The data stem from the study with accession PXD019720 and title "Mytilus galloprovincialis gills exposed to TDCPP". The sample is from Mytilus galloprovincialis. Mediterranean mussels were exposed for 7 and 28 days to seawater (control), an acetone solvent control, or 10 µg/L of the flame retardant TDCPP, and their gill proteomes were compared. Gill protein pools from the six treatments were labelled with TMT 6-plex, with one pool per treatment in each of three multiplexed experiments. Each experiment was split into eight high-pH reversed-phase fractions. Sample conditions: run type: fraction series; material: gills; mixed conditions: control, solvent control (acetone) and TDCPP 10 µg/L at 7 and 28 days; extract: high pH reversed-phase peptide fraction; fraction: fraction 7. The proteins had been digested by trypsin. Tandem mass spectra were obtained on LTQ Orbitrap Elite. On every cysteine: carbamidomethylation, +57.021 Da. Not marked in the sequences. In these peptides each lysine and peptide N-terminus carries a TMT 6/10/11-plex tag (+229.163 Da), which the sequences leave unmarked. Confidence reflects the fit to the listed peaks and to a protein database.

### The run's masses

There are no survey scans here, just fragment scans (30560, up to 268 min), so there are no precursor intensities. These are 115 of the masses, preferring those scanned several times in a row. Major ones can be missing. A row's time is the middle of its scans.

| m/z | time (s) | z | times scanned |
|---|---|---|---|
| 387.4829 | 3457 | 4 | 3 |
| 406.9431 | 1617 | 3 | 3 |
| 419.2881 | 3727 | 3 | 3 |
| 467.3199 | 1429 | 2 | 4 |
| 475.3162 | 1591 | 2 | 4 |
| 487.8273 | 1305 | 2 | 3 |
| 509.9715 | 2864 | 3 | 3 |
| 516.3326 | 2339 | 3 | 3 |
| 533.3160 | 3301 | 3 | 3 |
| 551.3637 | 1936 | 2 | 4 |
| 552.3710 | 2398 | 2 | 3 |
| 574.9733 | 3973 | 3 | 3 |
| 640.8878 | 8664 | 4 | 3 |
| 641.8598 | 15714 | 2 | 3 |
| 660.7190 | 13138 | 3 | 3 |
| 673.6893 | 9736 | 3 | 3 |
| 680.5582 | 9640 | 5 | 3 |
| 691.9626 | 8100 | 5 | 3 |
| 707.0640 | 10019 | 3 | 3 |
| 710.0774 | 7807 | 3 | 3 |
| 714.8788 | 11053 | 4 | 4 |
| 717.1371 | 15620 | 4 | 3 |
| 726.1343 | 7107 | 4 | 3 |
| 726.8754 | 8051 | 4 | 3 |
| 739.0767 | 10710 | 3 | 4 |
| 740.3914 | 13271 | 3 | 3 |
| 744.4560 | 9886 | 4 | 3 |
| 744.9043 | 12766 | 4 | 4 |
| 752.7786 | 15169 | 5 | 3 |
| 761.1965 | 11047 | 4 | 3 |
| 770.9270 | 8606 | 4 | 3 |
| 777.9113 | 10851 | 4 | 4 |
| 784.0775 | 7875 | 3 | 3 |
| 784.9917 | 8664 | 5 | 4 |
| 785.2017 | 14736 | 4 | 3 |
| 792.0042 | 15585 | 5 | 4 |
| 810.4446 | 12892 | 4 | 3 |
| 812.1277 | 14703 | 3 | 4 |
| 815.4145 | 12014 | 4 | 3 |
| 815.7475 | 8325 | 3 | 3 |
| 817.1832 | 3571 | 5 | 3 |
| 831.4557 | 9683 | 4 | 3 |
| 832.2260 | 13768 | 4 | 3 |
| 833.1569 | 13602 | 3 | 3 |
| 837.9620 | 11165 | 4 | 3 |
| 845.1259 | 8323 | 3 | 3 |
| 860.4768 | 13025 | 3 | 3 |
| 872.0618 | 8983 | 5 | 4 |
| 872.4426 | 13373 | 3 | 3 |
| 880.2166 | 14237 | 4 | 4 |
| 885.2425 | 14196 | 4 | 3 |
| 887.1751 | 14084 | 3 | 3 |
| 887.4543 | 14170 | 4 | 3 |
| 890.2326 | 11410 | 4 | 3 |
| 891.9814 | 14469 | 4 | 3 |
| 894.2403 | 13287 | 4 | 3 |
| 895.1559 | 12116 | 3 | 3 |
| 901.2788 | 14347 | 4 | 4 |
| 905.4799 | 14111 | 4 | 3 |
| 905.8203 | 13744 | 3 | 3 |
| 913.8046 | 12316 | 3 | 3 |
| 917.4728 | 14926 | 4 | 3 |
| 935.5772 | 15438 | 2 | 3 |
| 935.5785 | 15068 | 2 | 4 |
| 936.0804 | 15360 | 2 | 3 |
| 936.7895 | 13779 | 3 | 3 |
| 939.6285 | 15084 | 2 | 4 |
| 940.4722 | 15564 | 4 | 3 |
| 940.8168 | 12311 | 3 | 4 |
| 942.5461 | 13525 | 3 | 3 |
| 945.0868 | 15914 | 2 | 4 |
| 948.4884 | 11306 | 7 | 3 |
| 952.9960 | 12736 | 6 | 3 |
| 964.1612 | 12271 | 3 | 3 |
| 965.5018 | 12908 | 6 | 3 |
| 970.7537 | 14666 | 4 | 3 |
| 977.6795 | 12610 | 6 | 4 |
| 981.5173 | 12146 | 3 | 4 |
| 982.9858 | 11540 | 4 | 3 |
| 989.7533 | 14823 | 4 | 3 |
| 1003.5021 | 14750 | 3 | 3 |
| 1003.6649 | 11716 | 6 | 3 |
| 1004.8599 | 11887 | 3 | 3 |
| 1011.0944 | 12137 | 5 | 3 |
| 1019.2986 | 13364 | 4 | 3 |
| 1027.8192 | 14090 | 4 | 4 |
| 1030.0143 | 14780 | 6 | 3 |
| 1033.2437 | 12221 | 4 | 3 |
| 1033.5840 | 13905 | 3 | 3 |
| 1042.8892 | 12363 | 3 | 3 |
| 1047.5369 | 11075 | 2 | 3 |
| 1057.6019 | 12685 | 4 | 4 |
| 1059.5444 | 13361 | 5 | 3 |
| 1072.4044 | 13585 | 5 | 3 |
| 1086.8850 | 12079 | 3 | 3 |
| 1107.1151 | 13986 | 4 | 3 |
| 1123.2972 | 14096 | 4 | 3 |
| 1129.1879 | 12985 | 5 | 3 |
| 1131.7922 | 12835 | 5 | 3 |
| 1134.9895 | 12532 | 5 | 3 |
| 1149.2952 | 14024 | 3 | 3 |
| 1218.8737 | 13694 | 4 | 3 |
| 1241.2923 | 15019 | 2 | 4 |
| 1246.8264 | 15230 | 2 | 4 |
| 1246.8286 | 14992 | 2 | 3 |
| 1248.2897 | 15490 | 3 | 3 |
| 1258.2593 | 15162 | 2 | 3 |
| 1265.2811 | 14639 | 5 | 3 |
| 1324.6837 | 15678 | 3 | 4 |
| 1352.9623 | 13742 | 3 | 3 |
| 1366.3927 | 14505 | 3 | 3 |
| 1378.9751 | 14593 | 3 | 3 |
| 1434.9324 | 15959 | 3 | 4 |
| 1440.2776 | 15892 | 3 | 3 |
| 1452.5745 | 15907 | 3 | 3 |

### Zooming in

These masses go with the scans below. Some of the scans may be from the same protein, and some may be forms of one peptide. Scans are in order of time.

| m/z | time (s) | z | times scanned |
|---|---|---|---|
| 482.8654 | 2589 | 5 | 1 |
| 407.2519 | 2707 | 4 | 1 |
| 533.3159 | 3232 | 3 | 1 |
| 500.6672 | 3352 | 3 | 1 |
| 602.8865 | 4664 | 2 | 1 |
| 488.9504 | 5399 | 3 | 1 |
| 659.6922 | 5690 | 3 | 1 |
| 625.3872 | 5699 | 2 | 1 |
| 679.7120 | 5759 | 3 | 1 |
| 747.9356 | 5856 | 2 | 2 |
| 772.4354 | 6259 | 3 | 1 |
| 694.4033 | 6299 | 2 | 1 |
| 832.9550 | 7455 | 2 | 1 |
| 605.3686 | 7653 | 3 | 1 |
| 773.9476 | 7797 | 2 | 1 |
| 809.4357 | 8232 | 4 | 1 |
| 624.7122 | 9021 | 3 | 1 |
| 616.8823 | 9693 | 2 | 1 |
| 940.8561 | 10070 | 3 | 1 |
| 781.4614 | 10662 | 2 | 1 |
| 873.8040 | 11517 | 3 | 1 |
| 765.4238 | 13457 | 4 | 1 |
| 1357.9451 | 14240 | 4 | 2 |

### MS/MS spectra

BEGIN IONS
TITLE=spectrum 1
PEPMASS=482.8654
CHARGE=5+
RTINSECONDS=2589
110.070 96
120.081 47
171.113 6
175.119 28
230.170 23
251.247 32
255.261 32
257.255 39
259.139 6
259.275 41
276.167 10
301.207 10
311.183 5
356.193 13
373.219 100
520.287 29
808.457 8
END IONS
Possible sequences:
  APKEERPTQGSNHFPTR	strong, 90%
Peak identities: 175.119 = y1 | 276.167 = y2 | 373.219 = y3 | 520.287 = y4 | 301.207 = b1 | 259.139 = y2-NH3 | 356.193 = y3-NH3 | 110.070 = immonium H | 120.081 = immonium F | 230.170 = cleaved tag

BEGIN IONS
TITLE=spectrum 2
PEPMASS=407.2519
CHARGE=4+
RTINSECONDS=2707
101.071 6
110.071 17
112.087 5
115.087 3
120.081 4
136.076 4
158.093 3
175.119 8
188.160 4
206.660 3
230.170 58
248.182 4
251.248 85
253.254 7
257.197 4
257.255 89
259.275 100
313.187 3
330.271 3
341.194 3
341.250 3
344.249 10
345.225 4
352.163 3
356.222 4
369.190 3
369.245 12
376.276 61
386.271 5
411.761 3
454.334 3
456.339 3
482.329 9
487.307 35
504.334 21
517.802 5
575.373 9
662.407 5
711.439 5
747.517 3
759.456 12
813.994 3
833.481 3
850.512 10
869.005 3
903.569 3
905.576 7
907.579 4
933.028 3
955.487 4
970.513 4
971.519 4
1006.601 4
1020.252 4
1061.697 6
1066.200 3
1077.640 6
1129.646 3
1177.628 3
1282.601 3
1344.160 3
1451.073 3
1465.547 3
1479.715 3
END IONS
Possible sequences:
  RIPDRPSAQK	very strong, 99%
Peak identities: 376.276 = y1 | 504.334 = y2 | 575.373 = y3 | 662.407 = y4 | 759.456 = y5 | 386.271 = b1 | 711.439 = b4 | 356.222 = b4++ | 487.307 = y2-NH3 | 482.329 = b2-NH3 | 850.512 = b5-NH3 | 517.802 = b7-NH3++ | 341.194 = internal RPS | 369.190 = internal PDR | 101.071 = immonium Q | 112.087 = immonium R-NH3 | 230.170 = cleaved tag

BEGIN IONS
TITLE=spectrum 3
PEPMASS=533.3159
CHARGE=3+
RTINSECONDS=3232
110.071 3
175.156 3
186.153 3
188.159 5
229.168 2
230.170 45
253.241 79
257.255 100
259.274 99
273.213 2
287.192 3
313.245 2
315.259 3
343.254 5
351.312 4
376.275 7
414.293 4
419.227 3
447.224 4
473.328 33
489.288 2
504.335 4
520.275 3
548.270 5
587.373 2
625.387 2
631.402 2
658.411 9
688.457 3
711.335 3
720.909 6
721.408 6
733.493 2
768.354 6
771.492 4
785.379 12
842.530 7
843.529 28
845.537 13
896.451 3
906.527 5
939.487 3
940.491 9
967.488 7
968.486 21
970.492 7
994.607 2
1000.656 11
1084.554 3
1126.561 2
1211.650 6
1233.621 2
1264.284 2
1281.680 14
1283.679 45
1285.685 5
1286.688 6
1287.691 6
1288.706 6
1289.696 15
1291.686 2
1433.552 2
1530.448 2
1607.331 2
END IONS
Possible sequences:
  GCTYGKPK	strong, 90%
Peak identities: 376.275 = y1 | 473.328 = y2 | 287.192 = b1 | 447.224 = b2 | 548.270 = b3 | 711.335 = b4 | 768.354 = b5 | 419.227 = a2 | 520.275 = a3 | 230.170 = cleaved tag

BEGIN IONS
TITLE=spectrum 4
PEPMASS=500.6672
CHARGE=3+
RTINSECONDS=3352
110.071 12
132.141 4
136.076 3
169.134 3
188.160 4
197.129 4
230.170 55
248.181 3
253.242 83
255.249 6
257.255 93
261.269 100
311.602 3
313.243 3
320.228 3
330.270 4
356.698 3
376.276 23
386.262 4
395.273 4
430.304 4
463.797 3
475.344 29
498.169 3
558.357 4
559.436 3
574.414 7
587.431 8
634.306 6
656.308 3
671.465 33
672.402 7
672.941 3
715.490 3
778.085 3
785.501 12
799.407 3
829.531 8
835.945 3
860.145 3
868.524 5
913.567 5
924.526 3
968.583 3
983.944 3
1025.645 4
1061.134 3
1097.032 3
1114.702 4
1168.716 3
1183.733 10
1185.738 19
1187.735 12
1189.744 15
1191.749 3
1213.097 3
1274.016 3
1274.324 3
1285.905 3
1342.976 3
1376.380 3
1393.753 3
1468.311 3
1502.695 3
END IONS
Possible sequences:
  KQNPVVK	very strong, 99%
Peak identities: 376.276 = y1 | 475.344 = y2 | 574.414 = y3 | 671.465 = y4 | 785.501 = y5 | 913.567 = y6 | 587.431 = b1 | 715.490 = b2 | 829.531 = b3 | 463.797 = b4++ | 1025.645 = b5 | 559.436 = a1 | 230.170 = cleaved tag

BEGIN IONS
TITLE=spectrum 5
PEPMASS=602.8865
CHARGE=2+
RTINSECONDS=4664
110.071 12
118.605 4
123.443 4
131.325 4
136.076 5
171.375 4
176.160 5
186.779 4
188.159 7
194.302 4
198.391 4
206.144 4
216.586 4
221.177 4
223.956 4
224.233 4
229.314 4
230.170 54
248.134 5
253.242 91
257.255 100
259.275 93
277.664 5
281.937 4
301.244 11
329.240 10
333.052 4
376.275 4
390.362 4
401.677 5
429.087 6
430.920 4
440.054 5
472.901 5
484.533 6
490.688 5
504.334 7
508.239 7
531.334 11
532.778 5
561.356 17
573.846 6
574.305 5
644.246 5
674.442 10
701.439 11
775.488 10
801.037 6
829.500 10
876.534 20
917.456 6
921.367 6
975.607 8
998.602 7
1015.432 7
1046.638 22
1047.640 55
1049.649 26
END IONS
Possible sequences:
  VTTIGQK	very strong, 99%
Peak identities: 376.275 = y1 | 504.334 = y2 | 561.356 = y3 | 674.442 = y4 | 775.488 = y5 | 876.534 = y6 | 329.240 = b1 | 531.334 = b3 | 701.439 = b5 | 829.500 = b6 | 301.244 = a1 | 230.170 = cleaved tag

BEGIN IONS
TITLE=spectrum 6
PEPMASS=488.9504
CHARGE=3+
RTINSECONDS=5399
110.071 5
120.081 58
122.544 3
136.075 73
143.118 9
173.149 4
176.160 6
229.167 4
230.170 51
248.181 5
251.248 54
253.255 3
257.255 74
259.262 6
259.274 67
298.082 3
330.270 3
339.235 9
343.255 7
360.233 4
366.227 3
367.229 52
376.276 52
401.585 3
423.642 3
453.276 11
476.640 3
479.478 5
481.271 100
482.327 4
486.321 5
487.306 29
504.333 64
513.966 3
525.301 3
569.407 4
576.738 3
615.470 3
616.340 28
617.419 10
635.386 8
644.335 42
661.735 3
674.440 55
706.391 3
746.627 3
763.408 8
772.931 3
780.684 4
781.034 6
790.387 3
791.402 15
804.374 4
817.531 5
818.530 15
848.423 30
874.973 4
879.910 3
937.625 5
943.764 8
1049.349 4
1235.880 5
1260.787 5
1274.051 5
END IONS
Possible sequences:
  HNYFGLQK	very strong, 99%
Peak identities: 376.276 = y1 | 504.333 = y2 | 617.419 = y3 | 674.440 = y4 | 367.229 = b1 | 481.271 = b2 | 644.335 = b3 | 791.402 = b4 | 848.423 = b5 | 486.321 = y2-H2O | 487.306 = y2-NH3 | 339.235 = a1 | 453.276 = a2 | 616.340 = a3 | 763.408 = a4 | 110.071 = immonium H | 120.081 = immonium F | 136.075 = immonium Y | 230.170 = cleaved tag

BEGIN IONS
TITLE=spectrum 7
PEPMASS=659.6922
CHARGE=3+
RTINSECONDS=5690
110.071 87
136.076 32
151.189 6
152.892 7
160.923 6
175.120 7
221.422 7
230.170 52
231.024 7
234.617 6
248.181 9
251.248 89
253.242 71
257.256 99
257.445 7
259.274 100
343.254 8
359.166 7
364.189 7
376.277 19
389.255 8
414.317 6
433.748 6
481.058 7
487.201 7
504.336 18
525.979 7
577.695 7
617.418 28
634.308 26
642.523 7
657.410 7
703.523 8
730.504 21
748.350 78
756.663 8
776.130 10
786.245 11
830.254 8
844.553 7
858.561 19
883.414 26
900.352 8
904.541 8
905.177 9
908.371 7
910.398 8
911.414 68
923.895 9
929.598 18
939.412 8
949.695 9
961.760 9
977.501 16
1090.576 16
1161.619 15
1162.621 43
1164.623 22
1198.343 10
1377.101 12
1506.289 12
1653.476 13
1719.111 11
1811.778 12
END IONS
Possible sequences:
  ESGMNYHAQILQK	very strong, 99%
Peak identities: 376.277 = y1 | 504.336 = y2 | 617.418 = y3 | 730.504 = y4 | 858.561 = y5 | 929.598 = y6 | 634.308 = b4 | 748.350 = b5 | 911.414 = b6 | 883.414 = a6 | 110.071 = immonium H | 136.076 = immonium Y | 230.170 = cleaved tag

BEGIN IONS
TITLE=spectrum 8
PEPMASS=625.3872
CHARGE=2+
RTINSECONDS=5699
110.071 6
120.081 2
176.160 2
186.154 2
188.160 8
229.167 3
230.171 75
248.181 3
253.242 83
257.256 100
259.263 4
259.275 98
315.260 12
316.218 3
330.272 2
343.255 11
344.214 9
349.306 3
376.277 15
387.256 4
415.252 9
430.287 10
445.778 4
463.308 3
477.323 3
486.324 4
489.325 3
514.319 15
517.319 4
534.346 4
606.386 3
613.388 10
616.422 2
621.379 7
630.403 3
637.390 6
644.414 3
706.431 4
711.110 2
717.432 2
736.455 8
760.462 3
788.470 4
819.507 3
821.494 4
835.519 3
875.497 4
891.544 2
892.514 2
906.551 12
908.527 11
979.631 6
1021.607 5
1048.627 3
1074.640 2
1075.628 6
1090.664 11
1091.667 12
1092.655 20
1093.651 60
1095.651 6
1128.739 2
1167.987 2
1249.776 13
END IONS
Possible sequences:
  NAVVFNK	strong, 90%
Peak identities: 376.277 = y1 | 637.390 = y3 | 736.455 = y4 | 835.519 = y5 | 906.551 = y6 | 344.214 = b1 | 415.252 = b2 | 514.319 = b3 | 613.388 = b4 | 760.462 = b5 | 316.218 = a1 | 387.256 = a2 | 486.324 = a3 | 1249.776 = prec | 120.081 = immonium F | 230.171 = cleaved tag
Looks chimeric with: LSSLSASK [z=2] - 430.287 = b2 | 463.308 = y2 | 517.319 = b3 | 534.346 = y3 | 621.379 = y4 | 630.403 = b4 | 717.432 = b5 | 788.470 = b6 | 821.494 = y6 | 908.527 = y7

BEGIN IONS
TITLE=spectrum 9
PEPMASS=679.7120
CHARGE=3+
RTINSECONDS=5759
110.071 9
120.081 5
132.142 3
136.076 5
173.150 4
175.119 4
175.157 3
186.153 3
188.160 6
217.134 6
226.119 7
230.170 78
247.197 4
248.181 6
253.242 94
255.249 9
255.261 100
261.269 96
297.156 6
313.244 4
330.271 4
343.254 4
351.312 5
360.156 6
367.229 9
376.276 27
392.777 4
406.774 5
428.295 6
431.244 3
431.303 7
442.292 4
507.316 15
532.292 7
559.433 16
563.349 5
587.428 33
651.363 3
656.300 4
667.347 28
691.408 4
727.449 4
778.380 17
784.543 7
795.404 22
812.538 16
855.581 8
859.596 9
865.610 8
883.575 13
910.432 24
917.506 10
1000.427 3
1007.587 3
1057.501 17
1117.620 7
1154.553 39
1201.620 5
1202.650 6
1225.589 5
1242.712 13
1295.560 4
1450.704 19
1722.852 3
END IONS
Possible sequences:
  KPQAPFDQCMK	very strong, 99%
Peak identities: 376.276 = y1 | 507.316 = y2 | 667.347 = y3 | 795.404 = y4 | 910.432 = y5 | 1057.501 = y6 | 1154.553 = y7 | 1225.589 = y8 | 1450.704 = y10 | 587.428 = b1 | 812.538 = b3 | 406.774 = b3++ | 883.575 = b4 | 442.292 = b4++ | 778.380 = y4-NH3 | 559.433 = a1 | 784.543 = a3 | 855.581 = a4 | 297.156 = internal PQA | 360.156 = internal PFD | 656.300 = internal PQAPFD | 120.081 = immonium F | 230.170 = cleaved tag

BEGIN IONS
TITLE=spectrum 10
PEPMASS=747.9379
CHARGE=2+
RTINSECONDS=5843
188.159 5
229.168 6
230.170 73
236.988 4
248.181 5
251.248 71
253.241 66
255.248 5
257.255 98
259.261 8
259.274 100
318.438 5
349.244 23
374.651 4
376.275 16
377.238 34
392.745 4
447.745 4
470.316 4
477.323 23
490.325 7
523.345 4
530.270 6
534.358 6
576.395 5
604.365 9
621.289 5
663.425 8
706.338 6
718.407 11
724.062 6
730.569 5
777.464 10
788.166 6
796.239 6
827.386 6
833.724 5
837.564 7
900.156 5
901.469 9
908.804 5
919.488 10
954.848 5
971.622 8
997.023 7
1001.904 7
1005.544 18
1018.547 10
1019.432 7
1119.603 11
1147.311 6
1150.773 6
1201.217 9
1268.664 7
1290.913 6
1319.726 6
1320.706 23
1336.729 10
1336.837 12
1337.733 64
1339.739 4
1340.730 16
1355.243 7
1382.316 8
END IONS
Possible sequences:
  FINNNSVTK	very strong, 99%
Peak identities: 376.275 = y1 | 477.323 = y2 | 576.395 = y3 | 663.425 = y4 | 777.464 = y5 | 1005.544 = y7 | 377.238 = b1 | 490.325 = b2 | 604.365 = b3 | 718.407 = b4 | 919.488 = b6 | 1018.547 = b7 | 1119.603 = b8 | 901.469 = b6-H2O | 349.244 = a1 | 230.170 = cleaved tag

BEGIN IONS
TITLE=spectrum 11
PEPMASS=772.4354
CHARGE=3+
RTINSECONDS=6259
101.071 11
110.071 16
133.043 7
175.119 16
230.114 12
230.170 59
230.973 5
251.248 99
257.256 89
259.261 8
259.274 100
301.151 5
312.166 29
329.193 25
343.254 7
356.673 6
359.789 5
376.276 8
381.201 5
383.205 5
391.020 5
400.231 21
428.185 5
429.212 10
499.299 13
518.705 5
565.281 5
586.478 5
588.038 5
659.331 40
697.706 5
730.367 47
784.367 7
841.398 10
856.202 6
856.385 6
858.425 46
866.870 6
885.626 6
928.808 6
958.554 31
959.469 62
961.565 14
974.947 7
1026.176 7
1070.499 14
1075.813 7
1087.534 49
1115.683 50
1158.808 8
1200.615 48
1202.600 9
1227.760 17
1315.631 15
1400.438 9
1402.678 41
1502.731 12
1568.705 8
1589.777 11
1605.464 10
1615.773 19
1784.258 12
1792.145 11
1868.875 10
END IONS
Possible sequences:
  LKNVSDLQTQACVAPGR	very strong, 99%
Peak identities: 175.119 = y1 | 329.193 = y3 | 400.231 = y4 | 499.299 = y5 | 659.331 = y6 | 730.367 = y7 | 858.425 = y8 | 959.469 = y9 | 1087.534 = y10 | 1200.615 = y11 | 1315.631 = y12 | 1402.678 = y13 | 1615.773 = y15 | 343.254 = b1 | 1115.683 = b6 | 312.166 = y3-NH3 | 383.205 = y4-NH3 | 841.398 = y8-NH3 | 1070.499 = y10-NH3 | 230.114 = internal QT | 301.151 = internal NVS | 429.212 = internal QTQA | 101.071 = immonium Q | 133.043 = immonium C(cam) | 230.170 = cleaved tag

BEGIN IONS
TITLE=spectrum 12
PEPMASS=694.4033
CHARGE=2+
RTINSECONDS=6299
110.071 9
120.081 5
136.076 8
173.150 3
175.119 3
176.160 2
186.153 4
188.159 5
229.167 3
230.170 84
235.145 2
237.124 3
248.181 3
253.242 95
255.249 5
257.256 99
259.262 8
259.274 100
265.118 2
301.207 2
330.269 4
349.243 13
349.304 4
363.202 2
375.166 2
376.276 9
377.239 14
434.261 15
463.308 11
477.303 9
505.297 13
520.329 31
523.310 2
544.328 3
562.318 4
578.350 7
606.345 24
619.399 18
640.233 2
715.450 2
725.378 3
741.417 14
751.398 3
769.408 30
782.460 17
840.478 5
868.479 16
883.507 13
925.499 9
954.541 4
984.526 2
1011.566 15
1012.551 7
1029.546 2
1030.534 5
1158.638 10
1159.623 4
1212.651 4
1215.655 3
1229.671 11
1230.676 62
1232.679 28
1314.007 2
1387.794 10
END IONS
Possible sequences:
  FGATYVGSK	very strong, 99%
Peak identities: 376.276 = y1 | 463.308 = y2 | 520.329 = y3 | 619.399 = y4 | 782.460 = y5 | 883.507 = y6 | 954.541 = y7 | 1011.566 = y8 | 377.239 = b1 | 434.261 = b2 | 505.297 = b3 | 606.345 = b4 | 769.408 = b5 | 868.479 = b6 | 925.499 = b7 | 751.398 = b5-H2O | 349.243 = a1 | 477.303 = a3 | 578.350 = a4 | 741.417 = a5 | 840.478 = a6 | 1387.794 = prec | 120.081 = immonium F | 136.076 = immonium Y | 230.170 = cleaved tag

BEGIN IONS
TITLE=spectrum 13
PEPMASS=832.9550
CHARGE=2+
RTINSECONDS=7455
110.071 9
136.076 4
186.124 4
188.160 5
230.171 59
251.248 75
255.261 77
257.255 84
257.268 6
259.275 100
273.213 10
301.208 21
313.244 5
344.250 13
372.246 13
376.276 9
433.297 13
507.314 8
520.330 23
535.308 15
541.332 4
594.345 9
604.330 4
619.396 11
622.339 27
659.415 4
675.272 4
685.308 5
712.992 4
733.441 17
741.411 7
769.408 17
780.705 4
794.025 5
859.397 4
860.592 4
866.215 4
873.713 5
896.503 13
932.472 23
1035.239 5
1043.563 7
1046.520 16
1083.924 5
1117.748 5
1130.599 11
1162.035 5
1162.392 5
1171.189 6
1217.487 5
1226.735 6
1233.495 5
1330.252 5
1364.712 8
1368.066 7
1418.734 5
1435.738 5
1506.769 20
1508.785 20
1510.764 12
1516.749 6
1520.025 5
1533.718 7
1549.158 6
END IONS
Possible sequences:
  AAYSFYNVSGK	very strong, 99%
Peak identities: 376.276 = y1 | 433.297 = y2 | 520.330 = y3 | 619.396 = y4 | 733.441 = y5 | 896.503 = y6 | 1043.563 = y7 | 1130.599 = y8 | 1364.712 = y10 | 301.208 = b1 | 372.246 = b2 | 535.308 = b3 | 622.339 = b4 | 769.408 = b5 | 932.472 = b6 | 1046.520 = b7 | 604.330 = b4-H2O | 273.213 = a1 | 344.250 = a2 | 507.314 = a3 | 594.345 = a4 | 741.411 = a5 | 136.076 = immonium Y | 230.171 = cleaved tag

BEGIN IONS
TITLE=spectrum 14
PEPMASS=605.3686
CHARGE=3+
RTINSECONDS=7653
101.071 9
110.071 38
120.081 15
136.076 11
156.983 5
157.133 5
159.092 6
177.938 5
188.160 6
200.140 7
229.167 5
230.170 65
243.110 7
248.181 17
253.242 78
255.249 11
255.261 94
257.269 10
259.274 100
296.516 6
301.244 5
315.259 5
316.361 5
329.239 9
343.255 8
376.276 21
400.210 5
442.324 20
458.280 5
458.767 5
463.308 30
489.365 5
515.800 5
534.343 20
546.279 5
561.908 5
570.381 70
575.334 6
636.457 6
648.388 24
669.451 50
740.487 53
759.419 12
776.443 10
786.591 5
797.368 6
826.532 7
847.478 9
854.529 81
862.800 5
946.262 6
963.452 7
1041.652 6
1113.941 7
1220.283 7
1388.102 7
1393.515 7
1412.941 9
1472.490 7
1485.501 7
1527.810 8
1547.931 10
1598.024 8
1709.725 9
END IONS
Possible sequences:
  VIQVANIAQNASK	very strong, 99%
Peak identities: 376.276 = y1 | 463.308 = y2 | 534.343 = y3 | 648.388 = y4 | 776.443 = y5 | 847.478 = y6 | 329.239 = b1 | 442.324 = b2 | 570.381 = b3 | 669.451 = b4 | 740.487 = b5 | 854.529 = b6 | 759.419 = y5-NH3 | 301.244 = a1 | 826.532 = a6 | 101.071 = immonium Q | 230.170 = cleaved tag

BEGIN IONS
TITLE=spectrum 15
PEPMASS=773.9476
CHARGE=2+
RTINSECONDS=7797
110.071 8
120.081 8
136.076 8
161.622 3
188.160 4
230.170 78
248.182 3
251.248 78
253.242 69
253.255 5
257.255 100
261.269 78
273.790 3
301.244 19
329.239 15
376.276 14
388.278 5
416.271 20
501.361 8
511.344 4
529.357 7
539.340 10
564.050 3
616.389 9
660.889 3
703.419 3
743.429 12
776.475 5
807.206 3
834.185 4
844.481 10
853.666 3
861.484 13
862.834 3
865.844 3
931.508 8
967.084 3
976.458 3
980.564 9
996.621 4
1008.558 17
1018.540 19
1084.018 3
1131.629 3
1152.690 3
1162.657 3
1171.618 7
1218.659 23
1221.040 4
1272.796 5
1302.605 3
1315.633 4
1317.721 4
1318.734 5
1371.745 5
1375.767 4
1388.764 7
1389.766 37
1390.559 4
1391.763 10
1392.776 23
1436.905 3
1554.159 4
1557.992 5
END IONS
Possible sequences:
  VSLSSTGFYK	very strong, 99%
Peak identities: 376.276 = y1 | 539.340 = y2 | 743.429 = y4 | 844.481 = y5 | 931.508 = y6 | 1018.540 = y7 | 1131.629 = y8 | 1218.659 = y9 | 329.239 = b1 | 416.271 = b2 | 529.357 = b3 | 616.389 = b4 | 703.419 = b5 | 861.484 = b7 | 1008.558 = b8 | 1171.618 = b9 | 511.344 = b3-H2O | 301.244 = a1 | 388.278 = a2 | 501.361 = a3 | 980.564 = a8 | 120.081 = immonium F | 136.076 = immonium Y | 230.170 = cleaved tag

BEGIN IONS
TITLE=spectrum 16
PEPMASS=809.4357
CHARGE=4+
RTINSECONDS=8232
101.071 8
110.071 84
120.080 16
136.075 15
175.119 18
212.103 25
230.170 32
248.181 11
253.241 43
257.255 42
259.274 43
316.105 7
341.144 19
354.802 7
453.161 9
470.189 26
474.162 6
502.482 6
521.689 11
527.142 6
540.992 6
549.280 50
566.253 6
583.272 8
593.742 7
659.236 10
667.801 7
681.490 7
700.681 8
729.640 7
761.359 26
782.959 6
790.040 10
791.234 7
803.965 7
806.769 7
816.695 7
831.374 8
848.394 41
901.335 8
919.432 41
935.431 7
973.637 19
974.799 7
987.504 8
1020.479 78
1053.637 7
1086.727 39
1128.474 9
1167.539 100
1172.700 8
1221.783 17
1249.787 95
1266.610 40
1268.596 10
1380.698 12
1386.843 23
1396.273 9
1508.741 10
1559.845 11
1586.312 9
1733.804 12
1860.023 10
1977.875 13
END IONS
Possible sequences:
  KVTSVIYHPNEELVFTASPDCTIR	very strong, 99%
Peak identities: 175.119 = y1 | 549.280 = y4 | 761.359 = y6 | 848.394 = y7 | 919.432 = y8 | 1020.479 = y9 | 1167.539 = y10 | 1266.610 = y11 | 1508.741 = y13 | 973.637 = b5 | 1086.727 = b6 | 1249.787 = b7 | 1386.843 = b8 | 831.374 = y7-NH3 | 1733.804 = y15-H2O | 212.103 = internal PN | 341.144 = internal PNE | 470.189 = internal PNEE | 474.162 = internal PDCT | 583.272 = internal PNEEL | 110.071 = immonium H | 120.080 = immonium F | 136.075 = immonium Y | 230.170 = cleaved tag

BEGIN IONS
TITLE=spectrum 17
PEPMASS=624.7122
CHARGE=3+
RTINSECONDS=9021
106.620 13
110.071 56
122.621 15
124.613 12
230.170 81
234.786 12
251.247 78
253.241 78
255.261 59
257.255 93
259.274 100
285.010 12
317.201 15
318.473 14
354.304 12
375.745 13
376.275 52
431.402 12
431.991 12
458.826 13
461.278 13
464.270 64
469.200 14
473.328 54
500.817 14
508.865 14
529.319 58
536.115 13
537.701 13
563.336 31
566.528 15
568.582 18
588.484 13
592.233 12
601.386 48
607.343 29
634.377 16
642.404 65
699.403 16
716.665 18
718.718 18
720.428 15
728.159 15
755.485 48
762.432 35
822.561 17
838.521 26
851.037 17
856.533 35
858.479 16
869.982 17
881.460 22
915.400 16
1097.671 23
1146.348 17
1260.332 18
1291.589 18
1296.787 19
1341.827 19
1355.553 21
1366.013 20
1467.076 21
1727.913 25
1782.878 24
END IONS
Possible sequences:
  AVELLTLSSQGAPK	very strong, 99%
Peak identities: 376.275 = y1 | 473.328 = y2 | 601.386 = y4 | 529.319 = b3 | 642.404 = b4 | 755.485 = b5 | 856.533 = b6 | 838.521 = b6-H2O | 230.170 = cleaved tag

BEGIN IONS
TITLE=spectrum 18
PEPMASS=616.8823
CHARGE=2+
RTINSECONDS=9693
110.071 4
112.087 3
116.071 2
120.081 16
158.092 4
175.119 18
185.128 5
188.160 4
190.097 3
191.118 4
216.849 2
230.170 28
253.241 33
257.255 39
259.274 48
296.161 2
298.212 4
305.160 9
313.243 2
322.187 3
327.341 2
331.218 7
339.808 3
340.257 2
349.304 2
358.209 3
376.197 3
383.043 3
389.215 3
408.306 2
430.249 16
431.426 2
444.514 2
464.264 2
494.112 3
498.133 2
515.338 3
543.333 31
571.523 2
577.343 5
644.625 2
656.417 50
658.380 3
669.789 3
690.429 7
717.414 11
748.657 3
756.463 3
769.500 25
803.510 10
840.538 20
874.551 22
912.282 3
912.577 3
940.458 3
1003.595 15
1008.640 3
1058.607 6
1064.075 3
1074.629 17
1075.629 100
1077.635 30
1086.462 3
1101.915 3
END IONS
Possible sequences:
  EAIILAAFR	very strong, 99%
Peak identities: 175.119 = y1 | 322.187 = y2 | 464.264 = y4 | 577.343 = y5 | 690.429 = y6 | 803.510 = y7 | 874.551 = y8 | 430.249 = b2 | 543.333 = b3 | 656.417 = b4 | 769.500 = b5 | 840.538 = b6 | 158.092 = y1-NH3 | 305.160 = y2-NH3 | 376.197 = y3-NH3 | 331.218 = a1 | 515.338 = a3 | 298.212 = internal AII | 340.257 = internal IIL | 112.087 = immonium R-NH3 | 120.081 = immonium F | 230.170 = cleaved tag

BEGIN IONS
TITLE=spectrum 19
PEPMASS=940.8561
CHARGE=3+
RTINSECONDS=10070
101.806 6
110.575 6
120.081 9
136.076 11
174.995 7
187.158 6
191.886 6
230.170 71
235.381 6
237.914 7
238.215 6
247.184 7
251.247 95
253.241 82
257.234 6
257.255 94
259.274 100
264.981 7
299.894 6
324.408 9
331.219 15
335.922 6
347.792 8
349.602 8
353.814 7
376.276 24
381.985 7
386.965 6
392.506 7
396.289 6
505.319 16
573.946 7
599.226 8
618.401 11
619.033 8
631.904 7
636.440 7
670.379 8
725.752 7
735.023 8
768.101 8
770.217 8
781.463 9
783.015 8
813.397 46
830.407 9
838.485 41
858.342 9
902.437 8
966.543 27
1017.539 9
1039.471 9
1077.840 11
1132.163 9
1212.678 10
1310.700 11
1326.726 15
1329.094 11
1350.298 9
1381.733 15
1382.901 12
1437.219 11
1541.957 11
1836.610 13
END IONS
Possible sequences:
  TFGYDKPNINFVQGYIEK	very strong, 99%
Peak identities: 376.276 = y1 | 505.319 = y2 | 618.401 = y3 | 781.463 = y4 | 838.485 = y5 | 966.543 = y6 | 1212.678 = y8 | 1326.726 = y9 | 331.219 = b1 | 813.397 = b5 | 120.081 = immonium F | 136.076 = immonium Y | 230.170 = cleaved tag

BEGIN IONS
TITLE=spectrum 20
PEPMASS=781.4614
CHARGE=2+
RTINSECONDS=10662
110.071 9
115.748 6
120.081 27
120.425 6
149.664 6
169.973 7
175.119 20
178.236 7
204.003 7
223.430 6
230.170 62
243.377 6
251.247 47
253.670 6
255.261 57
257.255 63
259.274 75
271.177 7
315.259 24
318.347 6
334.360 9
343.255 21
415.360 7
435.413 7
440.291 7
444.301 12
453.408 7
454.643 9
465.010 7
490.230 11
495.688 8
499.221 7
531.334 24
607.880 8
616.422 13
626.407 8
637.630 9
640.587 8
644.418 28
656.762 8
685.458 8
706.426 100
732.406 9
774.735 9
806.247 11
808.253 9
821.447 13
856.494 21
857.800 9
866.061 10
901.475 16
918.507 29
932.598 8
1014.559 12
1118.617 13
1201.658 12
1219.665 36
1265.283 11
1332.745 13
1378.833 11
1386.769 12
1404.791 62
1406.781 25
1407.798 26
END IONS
Possible sequences:
  LTSLPN(deam)GTFLIR	very strong, 99%
Peak identities: 175.119 = y1 | 706.426 = y6 | 821.447 = y7 | 918.507 = y8 | 1118.617 = y10 | 1219.665 = y11 | 343.255 = b1 | 444.301 = b2 | 531.334 = b3 | 644.418 = b4 | 856.494 = b6 | 1014.559 = b8 | 271.177 = y2-NH3 | 901.475 = y8-NH3 | 1201.658 = y11-H2O | 626.407 = b4-H2O | 315.259 = a1 | 616.422 = a4 | 120.081 = immonium F | 230.170 = cleaved tag

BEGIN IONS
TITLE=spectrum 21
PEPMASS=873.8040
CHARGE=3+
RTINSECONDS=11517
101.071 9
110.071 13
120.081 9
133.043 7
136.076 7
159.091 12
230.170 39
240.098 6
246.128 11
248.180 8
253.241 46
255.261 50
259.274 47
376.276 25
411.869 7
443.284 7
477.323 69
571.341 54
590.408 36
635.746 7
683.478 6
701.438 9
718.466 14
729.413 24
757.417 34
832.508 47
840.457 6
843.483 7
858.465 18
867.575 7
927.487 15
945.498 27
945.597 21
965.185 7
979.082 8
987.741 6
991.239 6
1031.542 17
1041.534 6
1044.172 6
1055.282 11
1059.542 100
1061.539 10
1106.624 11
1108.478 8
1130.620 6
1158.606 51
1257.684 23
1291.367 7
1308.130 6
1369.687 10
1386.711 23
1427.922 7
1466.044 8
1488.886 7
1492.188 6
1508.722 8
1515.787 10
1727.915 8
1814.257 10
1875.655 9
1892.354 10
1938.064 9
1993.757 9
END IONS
Possible sequences:
  VNQWTSNVVEQCLNQLTK	very strong, 99%
Peak identities: 376.276 = y1 | 477.323 = y2 | 590.408 = y3 | 718.466 = y4 | 832.508 = y5 | 945.597 = y6 | 443.284 = b2 | 571.341 = b3 | 757.417 = b4 | 858.465 = b5 | 945.498 = b6 | 1059.542 = b7 | 1158.606 = b8 | 1257.684 = b9 | 1386.711 = b10 | 701.438 = y4-NH3 | 840.457 = b5-H2O | 927.487 = b6-H2O | 1041.534 = b7-H2O | 1369.687 = b10-NH3 | 1031.542 = a7 | 1130.620 = a8 | 101.071 = immonium Q | 133.043 = immonium C(cam) | 159.091 = immonium W | 230.170 = cleaved tag

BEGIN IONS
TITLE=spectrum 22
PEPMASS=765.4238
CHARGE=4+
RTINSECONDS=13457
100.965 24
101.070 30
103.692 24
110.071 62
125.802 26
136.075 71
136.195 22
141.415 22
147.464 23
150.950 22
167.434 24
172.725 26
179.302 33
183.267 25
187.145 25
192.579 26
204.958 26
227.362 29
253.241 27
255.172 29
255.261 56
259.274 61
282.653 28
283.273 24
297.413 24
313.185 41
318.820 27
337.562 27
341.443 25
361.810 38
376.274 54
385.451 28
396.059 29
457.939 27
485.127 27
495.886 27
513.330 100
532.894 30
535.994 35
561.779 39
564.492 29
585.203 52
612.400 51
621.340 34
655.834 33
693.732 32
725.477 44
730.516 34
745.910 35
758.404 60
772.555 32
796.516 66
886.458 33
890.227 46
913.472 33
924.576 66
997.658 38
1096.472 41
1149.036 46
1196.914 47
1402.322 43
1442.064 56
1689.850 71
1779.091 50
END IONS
Possible sequences:
  YLDHQAEFELQALYALQALVHK	strong, 90%
Peak identities: 376.274 = y1 | 513.330 = y2 | 612.400 = y3 | 725.477 = y4 | 796.516 = y5 | 924.576 = y6 | 621.340 = b3 | 758.404 = b4 | 886.458 = b5 | 313.185 = internal LQA | 101.070 = immonium Q | 110.071 = immonium H | 136.075 = immonium Y

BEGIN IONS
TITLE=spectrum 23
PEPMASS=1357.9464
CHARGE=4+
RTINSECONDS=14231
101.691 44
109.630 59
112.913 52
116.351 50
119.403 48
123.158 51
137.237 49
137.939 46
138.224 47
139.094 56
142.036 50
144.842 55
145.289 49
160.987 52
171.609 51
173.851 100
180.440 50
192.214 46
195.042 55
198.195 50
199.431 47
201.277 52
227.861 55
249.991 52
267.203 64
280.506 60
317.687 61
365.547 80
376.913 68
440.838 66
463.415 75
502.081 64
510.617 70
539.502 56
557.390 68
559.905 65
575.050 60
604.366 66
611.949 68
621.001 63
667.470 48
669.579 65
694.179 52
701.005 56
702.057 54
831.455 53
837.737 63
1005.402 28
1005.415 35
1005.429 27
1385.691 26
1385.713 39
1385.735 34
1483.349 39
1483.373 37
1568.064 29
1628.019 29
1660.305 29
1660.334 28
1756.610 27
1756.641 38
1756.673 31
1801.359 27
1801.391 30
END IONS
Possible sequences: unidentified

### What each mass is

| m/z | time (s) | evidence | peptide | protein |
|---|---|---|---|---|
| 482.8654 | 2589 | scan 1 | APKEERPTQGSNHFPTR | Splicing factor, arginine/serine-rich 12 (A0A8B6BUN8) |
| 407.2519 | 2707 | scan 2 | RIPDRPSAQK | eIF4G (A0A140D2S1) |
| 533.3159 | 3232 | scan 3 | GCTYGKPK | Ribosomal protein L15 (A0A8B6GIJ9) |
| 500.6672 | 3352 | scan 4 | KQNPVVK | eIF4G (A0A140D2S1) |
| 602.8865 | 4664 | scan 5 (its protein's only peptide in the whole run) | VTTIGQK | Glutamate-rich WD repeat-containing protein 1 (A0A8B6CQM5) (rests on one peptide) |
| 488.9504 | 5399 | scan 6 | HNYFGLQK | UDP-N-acetylglucosamine diphosphorylase (A0A8B6DNN5) |
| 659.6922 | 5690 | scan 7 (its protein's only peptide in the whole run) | ESGMNYHAQILQK | Opioid growth factor receptor (OGFr) conserved domain-containing protein (A0A8B6FUJ7) (rests on one peptide) |
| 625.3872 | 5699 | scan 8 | NAVVFNK | Pre-mRNA-processing factor 19 (A0A8B6DEU6) |
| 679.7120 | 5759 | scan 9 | KPQAPFDQCMK | NADH dehydrogenase (Ubiquinone) 1 alpha subcomplex subunit 8 (A0A8B6DFL9) |
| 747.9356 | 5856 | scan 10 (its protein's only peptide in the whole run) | FINNNSVTK | Cullin-1 (A0A8B6H982) (rests on one peptide) |
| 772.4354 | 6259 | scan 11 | LKNVSDLQTQACVAPGR | Arsenite methyltransferase (A0A8B6F131) |
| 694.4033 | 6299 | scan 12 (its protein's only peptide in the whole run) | FGATYVGSK | Mitochondrial import receptor subunit TOM40 (A0A8B6EVJ7) (rests on one peptide) |
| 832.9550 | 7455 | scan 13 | AAYSFYNVSGK | glycylpeptide N-tetradecanoyltransferase (A0A8B6H4W7) |
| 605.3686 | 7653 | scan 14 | VIQVANIAQNASK | Splicing factor, arginine/serine-rich 12 (A0A8B6BUN8) |
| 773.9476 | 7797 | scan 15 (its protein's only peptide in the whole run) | VSLSSTGFYK | Xanthine dehydrogenase/oxidase (A0A8B6D061) (rests on one peptide) |
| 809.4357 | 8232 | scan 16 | KVTSVIYHPNEELVFTASPDCTIR | Pre-mRNA-processing factor 19 (A0A8B6DEU6) |
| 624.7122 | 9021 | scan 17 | AVELLTLSSQGAPK | glycylpeptide N-tetradecanoyltransferase (A0A8B6H4W7) |
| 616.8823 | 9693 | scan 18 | EAIILAAFR | Guanine nucleotide exchange factor VAV (A0A8B6GFJ4) |
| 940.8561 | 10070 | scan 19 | TFGYDKPNINFVQGYIEK | Arsenite methyltransferase (A0A8B6F131) |
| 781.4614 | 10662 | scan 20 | LTSLPN(deam)GTFLIR | Guanine nucleotide exchange factor VAV (A0A8B6GFJ4) |
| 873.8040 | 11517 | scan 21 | VNQWTSNVVEQCLNQLTK | Dynein light chain Tctex-type 1 (A0A8B6CNS6) |
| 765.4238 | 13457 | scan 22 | YLDHQAEFELQALYALQALVHK | eIF4G (A0A140D2S1) |
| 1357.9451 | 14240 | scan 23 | unknown | - |

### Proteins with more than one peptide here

- Scans 1 and 14: 2 peptides of Splicing factor, arginine/serine-rich 12 (MGAL_10B039825, A0A8B6BUN8). These scans cover residues 12-24 and 368-384 of its 685 residues.
- Scans 2, 4 and 22: 3 peptides of eIF4G (A0A140D2S1). These scans cover residues 532-538, 795-804 and 1587-1608 of its 1672 residues.
- Scans 8 and 16: 2 peptides of Pre-mRNA-processing factor 19 (MGAL_10B061151, A0A8B6DEU6). These scans cover residues 248-254 and 269-292 of its 508 residues.
- Scans 11 and 19: 2 peptides of Arsenite methyltransferase (MGAL_10B025177, A0A8B6F131). These scans cover residues 22-38 and 122-139 of its 364 residues.
- Scans 13 and 17: 2 peptides of glycylpeptide N-tetradecanoyltransferase (MGAL_10B023988, A0A8B6H4W7). These scans cover residues 1191-1204 and 1518-1528 of its 1596 residues.
- Scans 18 and 20: 2 peptides of Guanine nucleotide exchange factor VAV (MGAL_10B020369, A0A8B6GFJ4). These scans cover residues 469-477 and 741-752 of its 899 residues.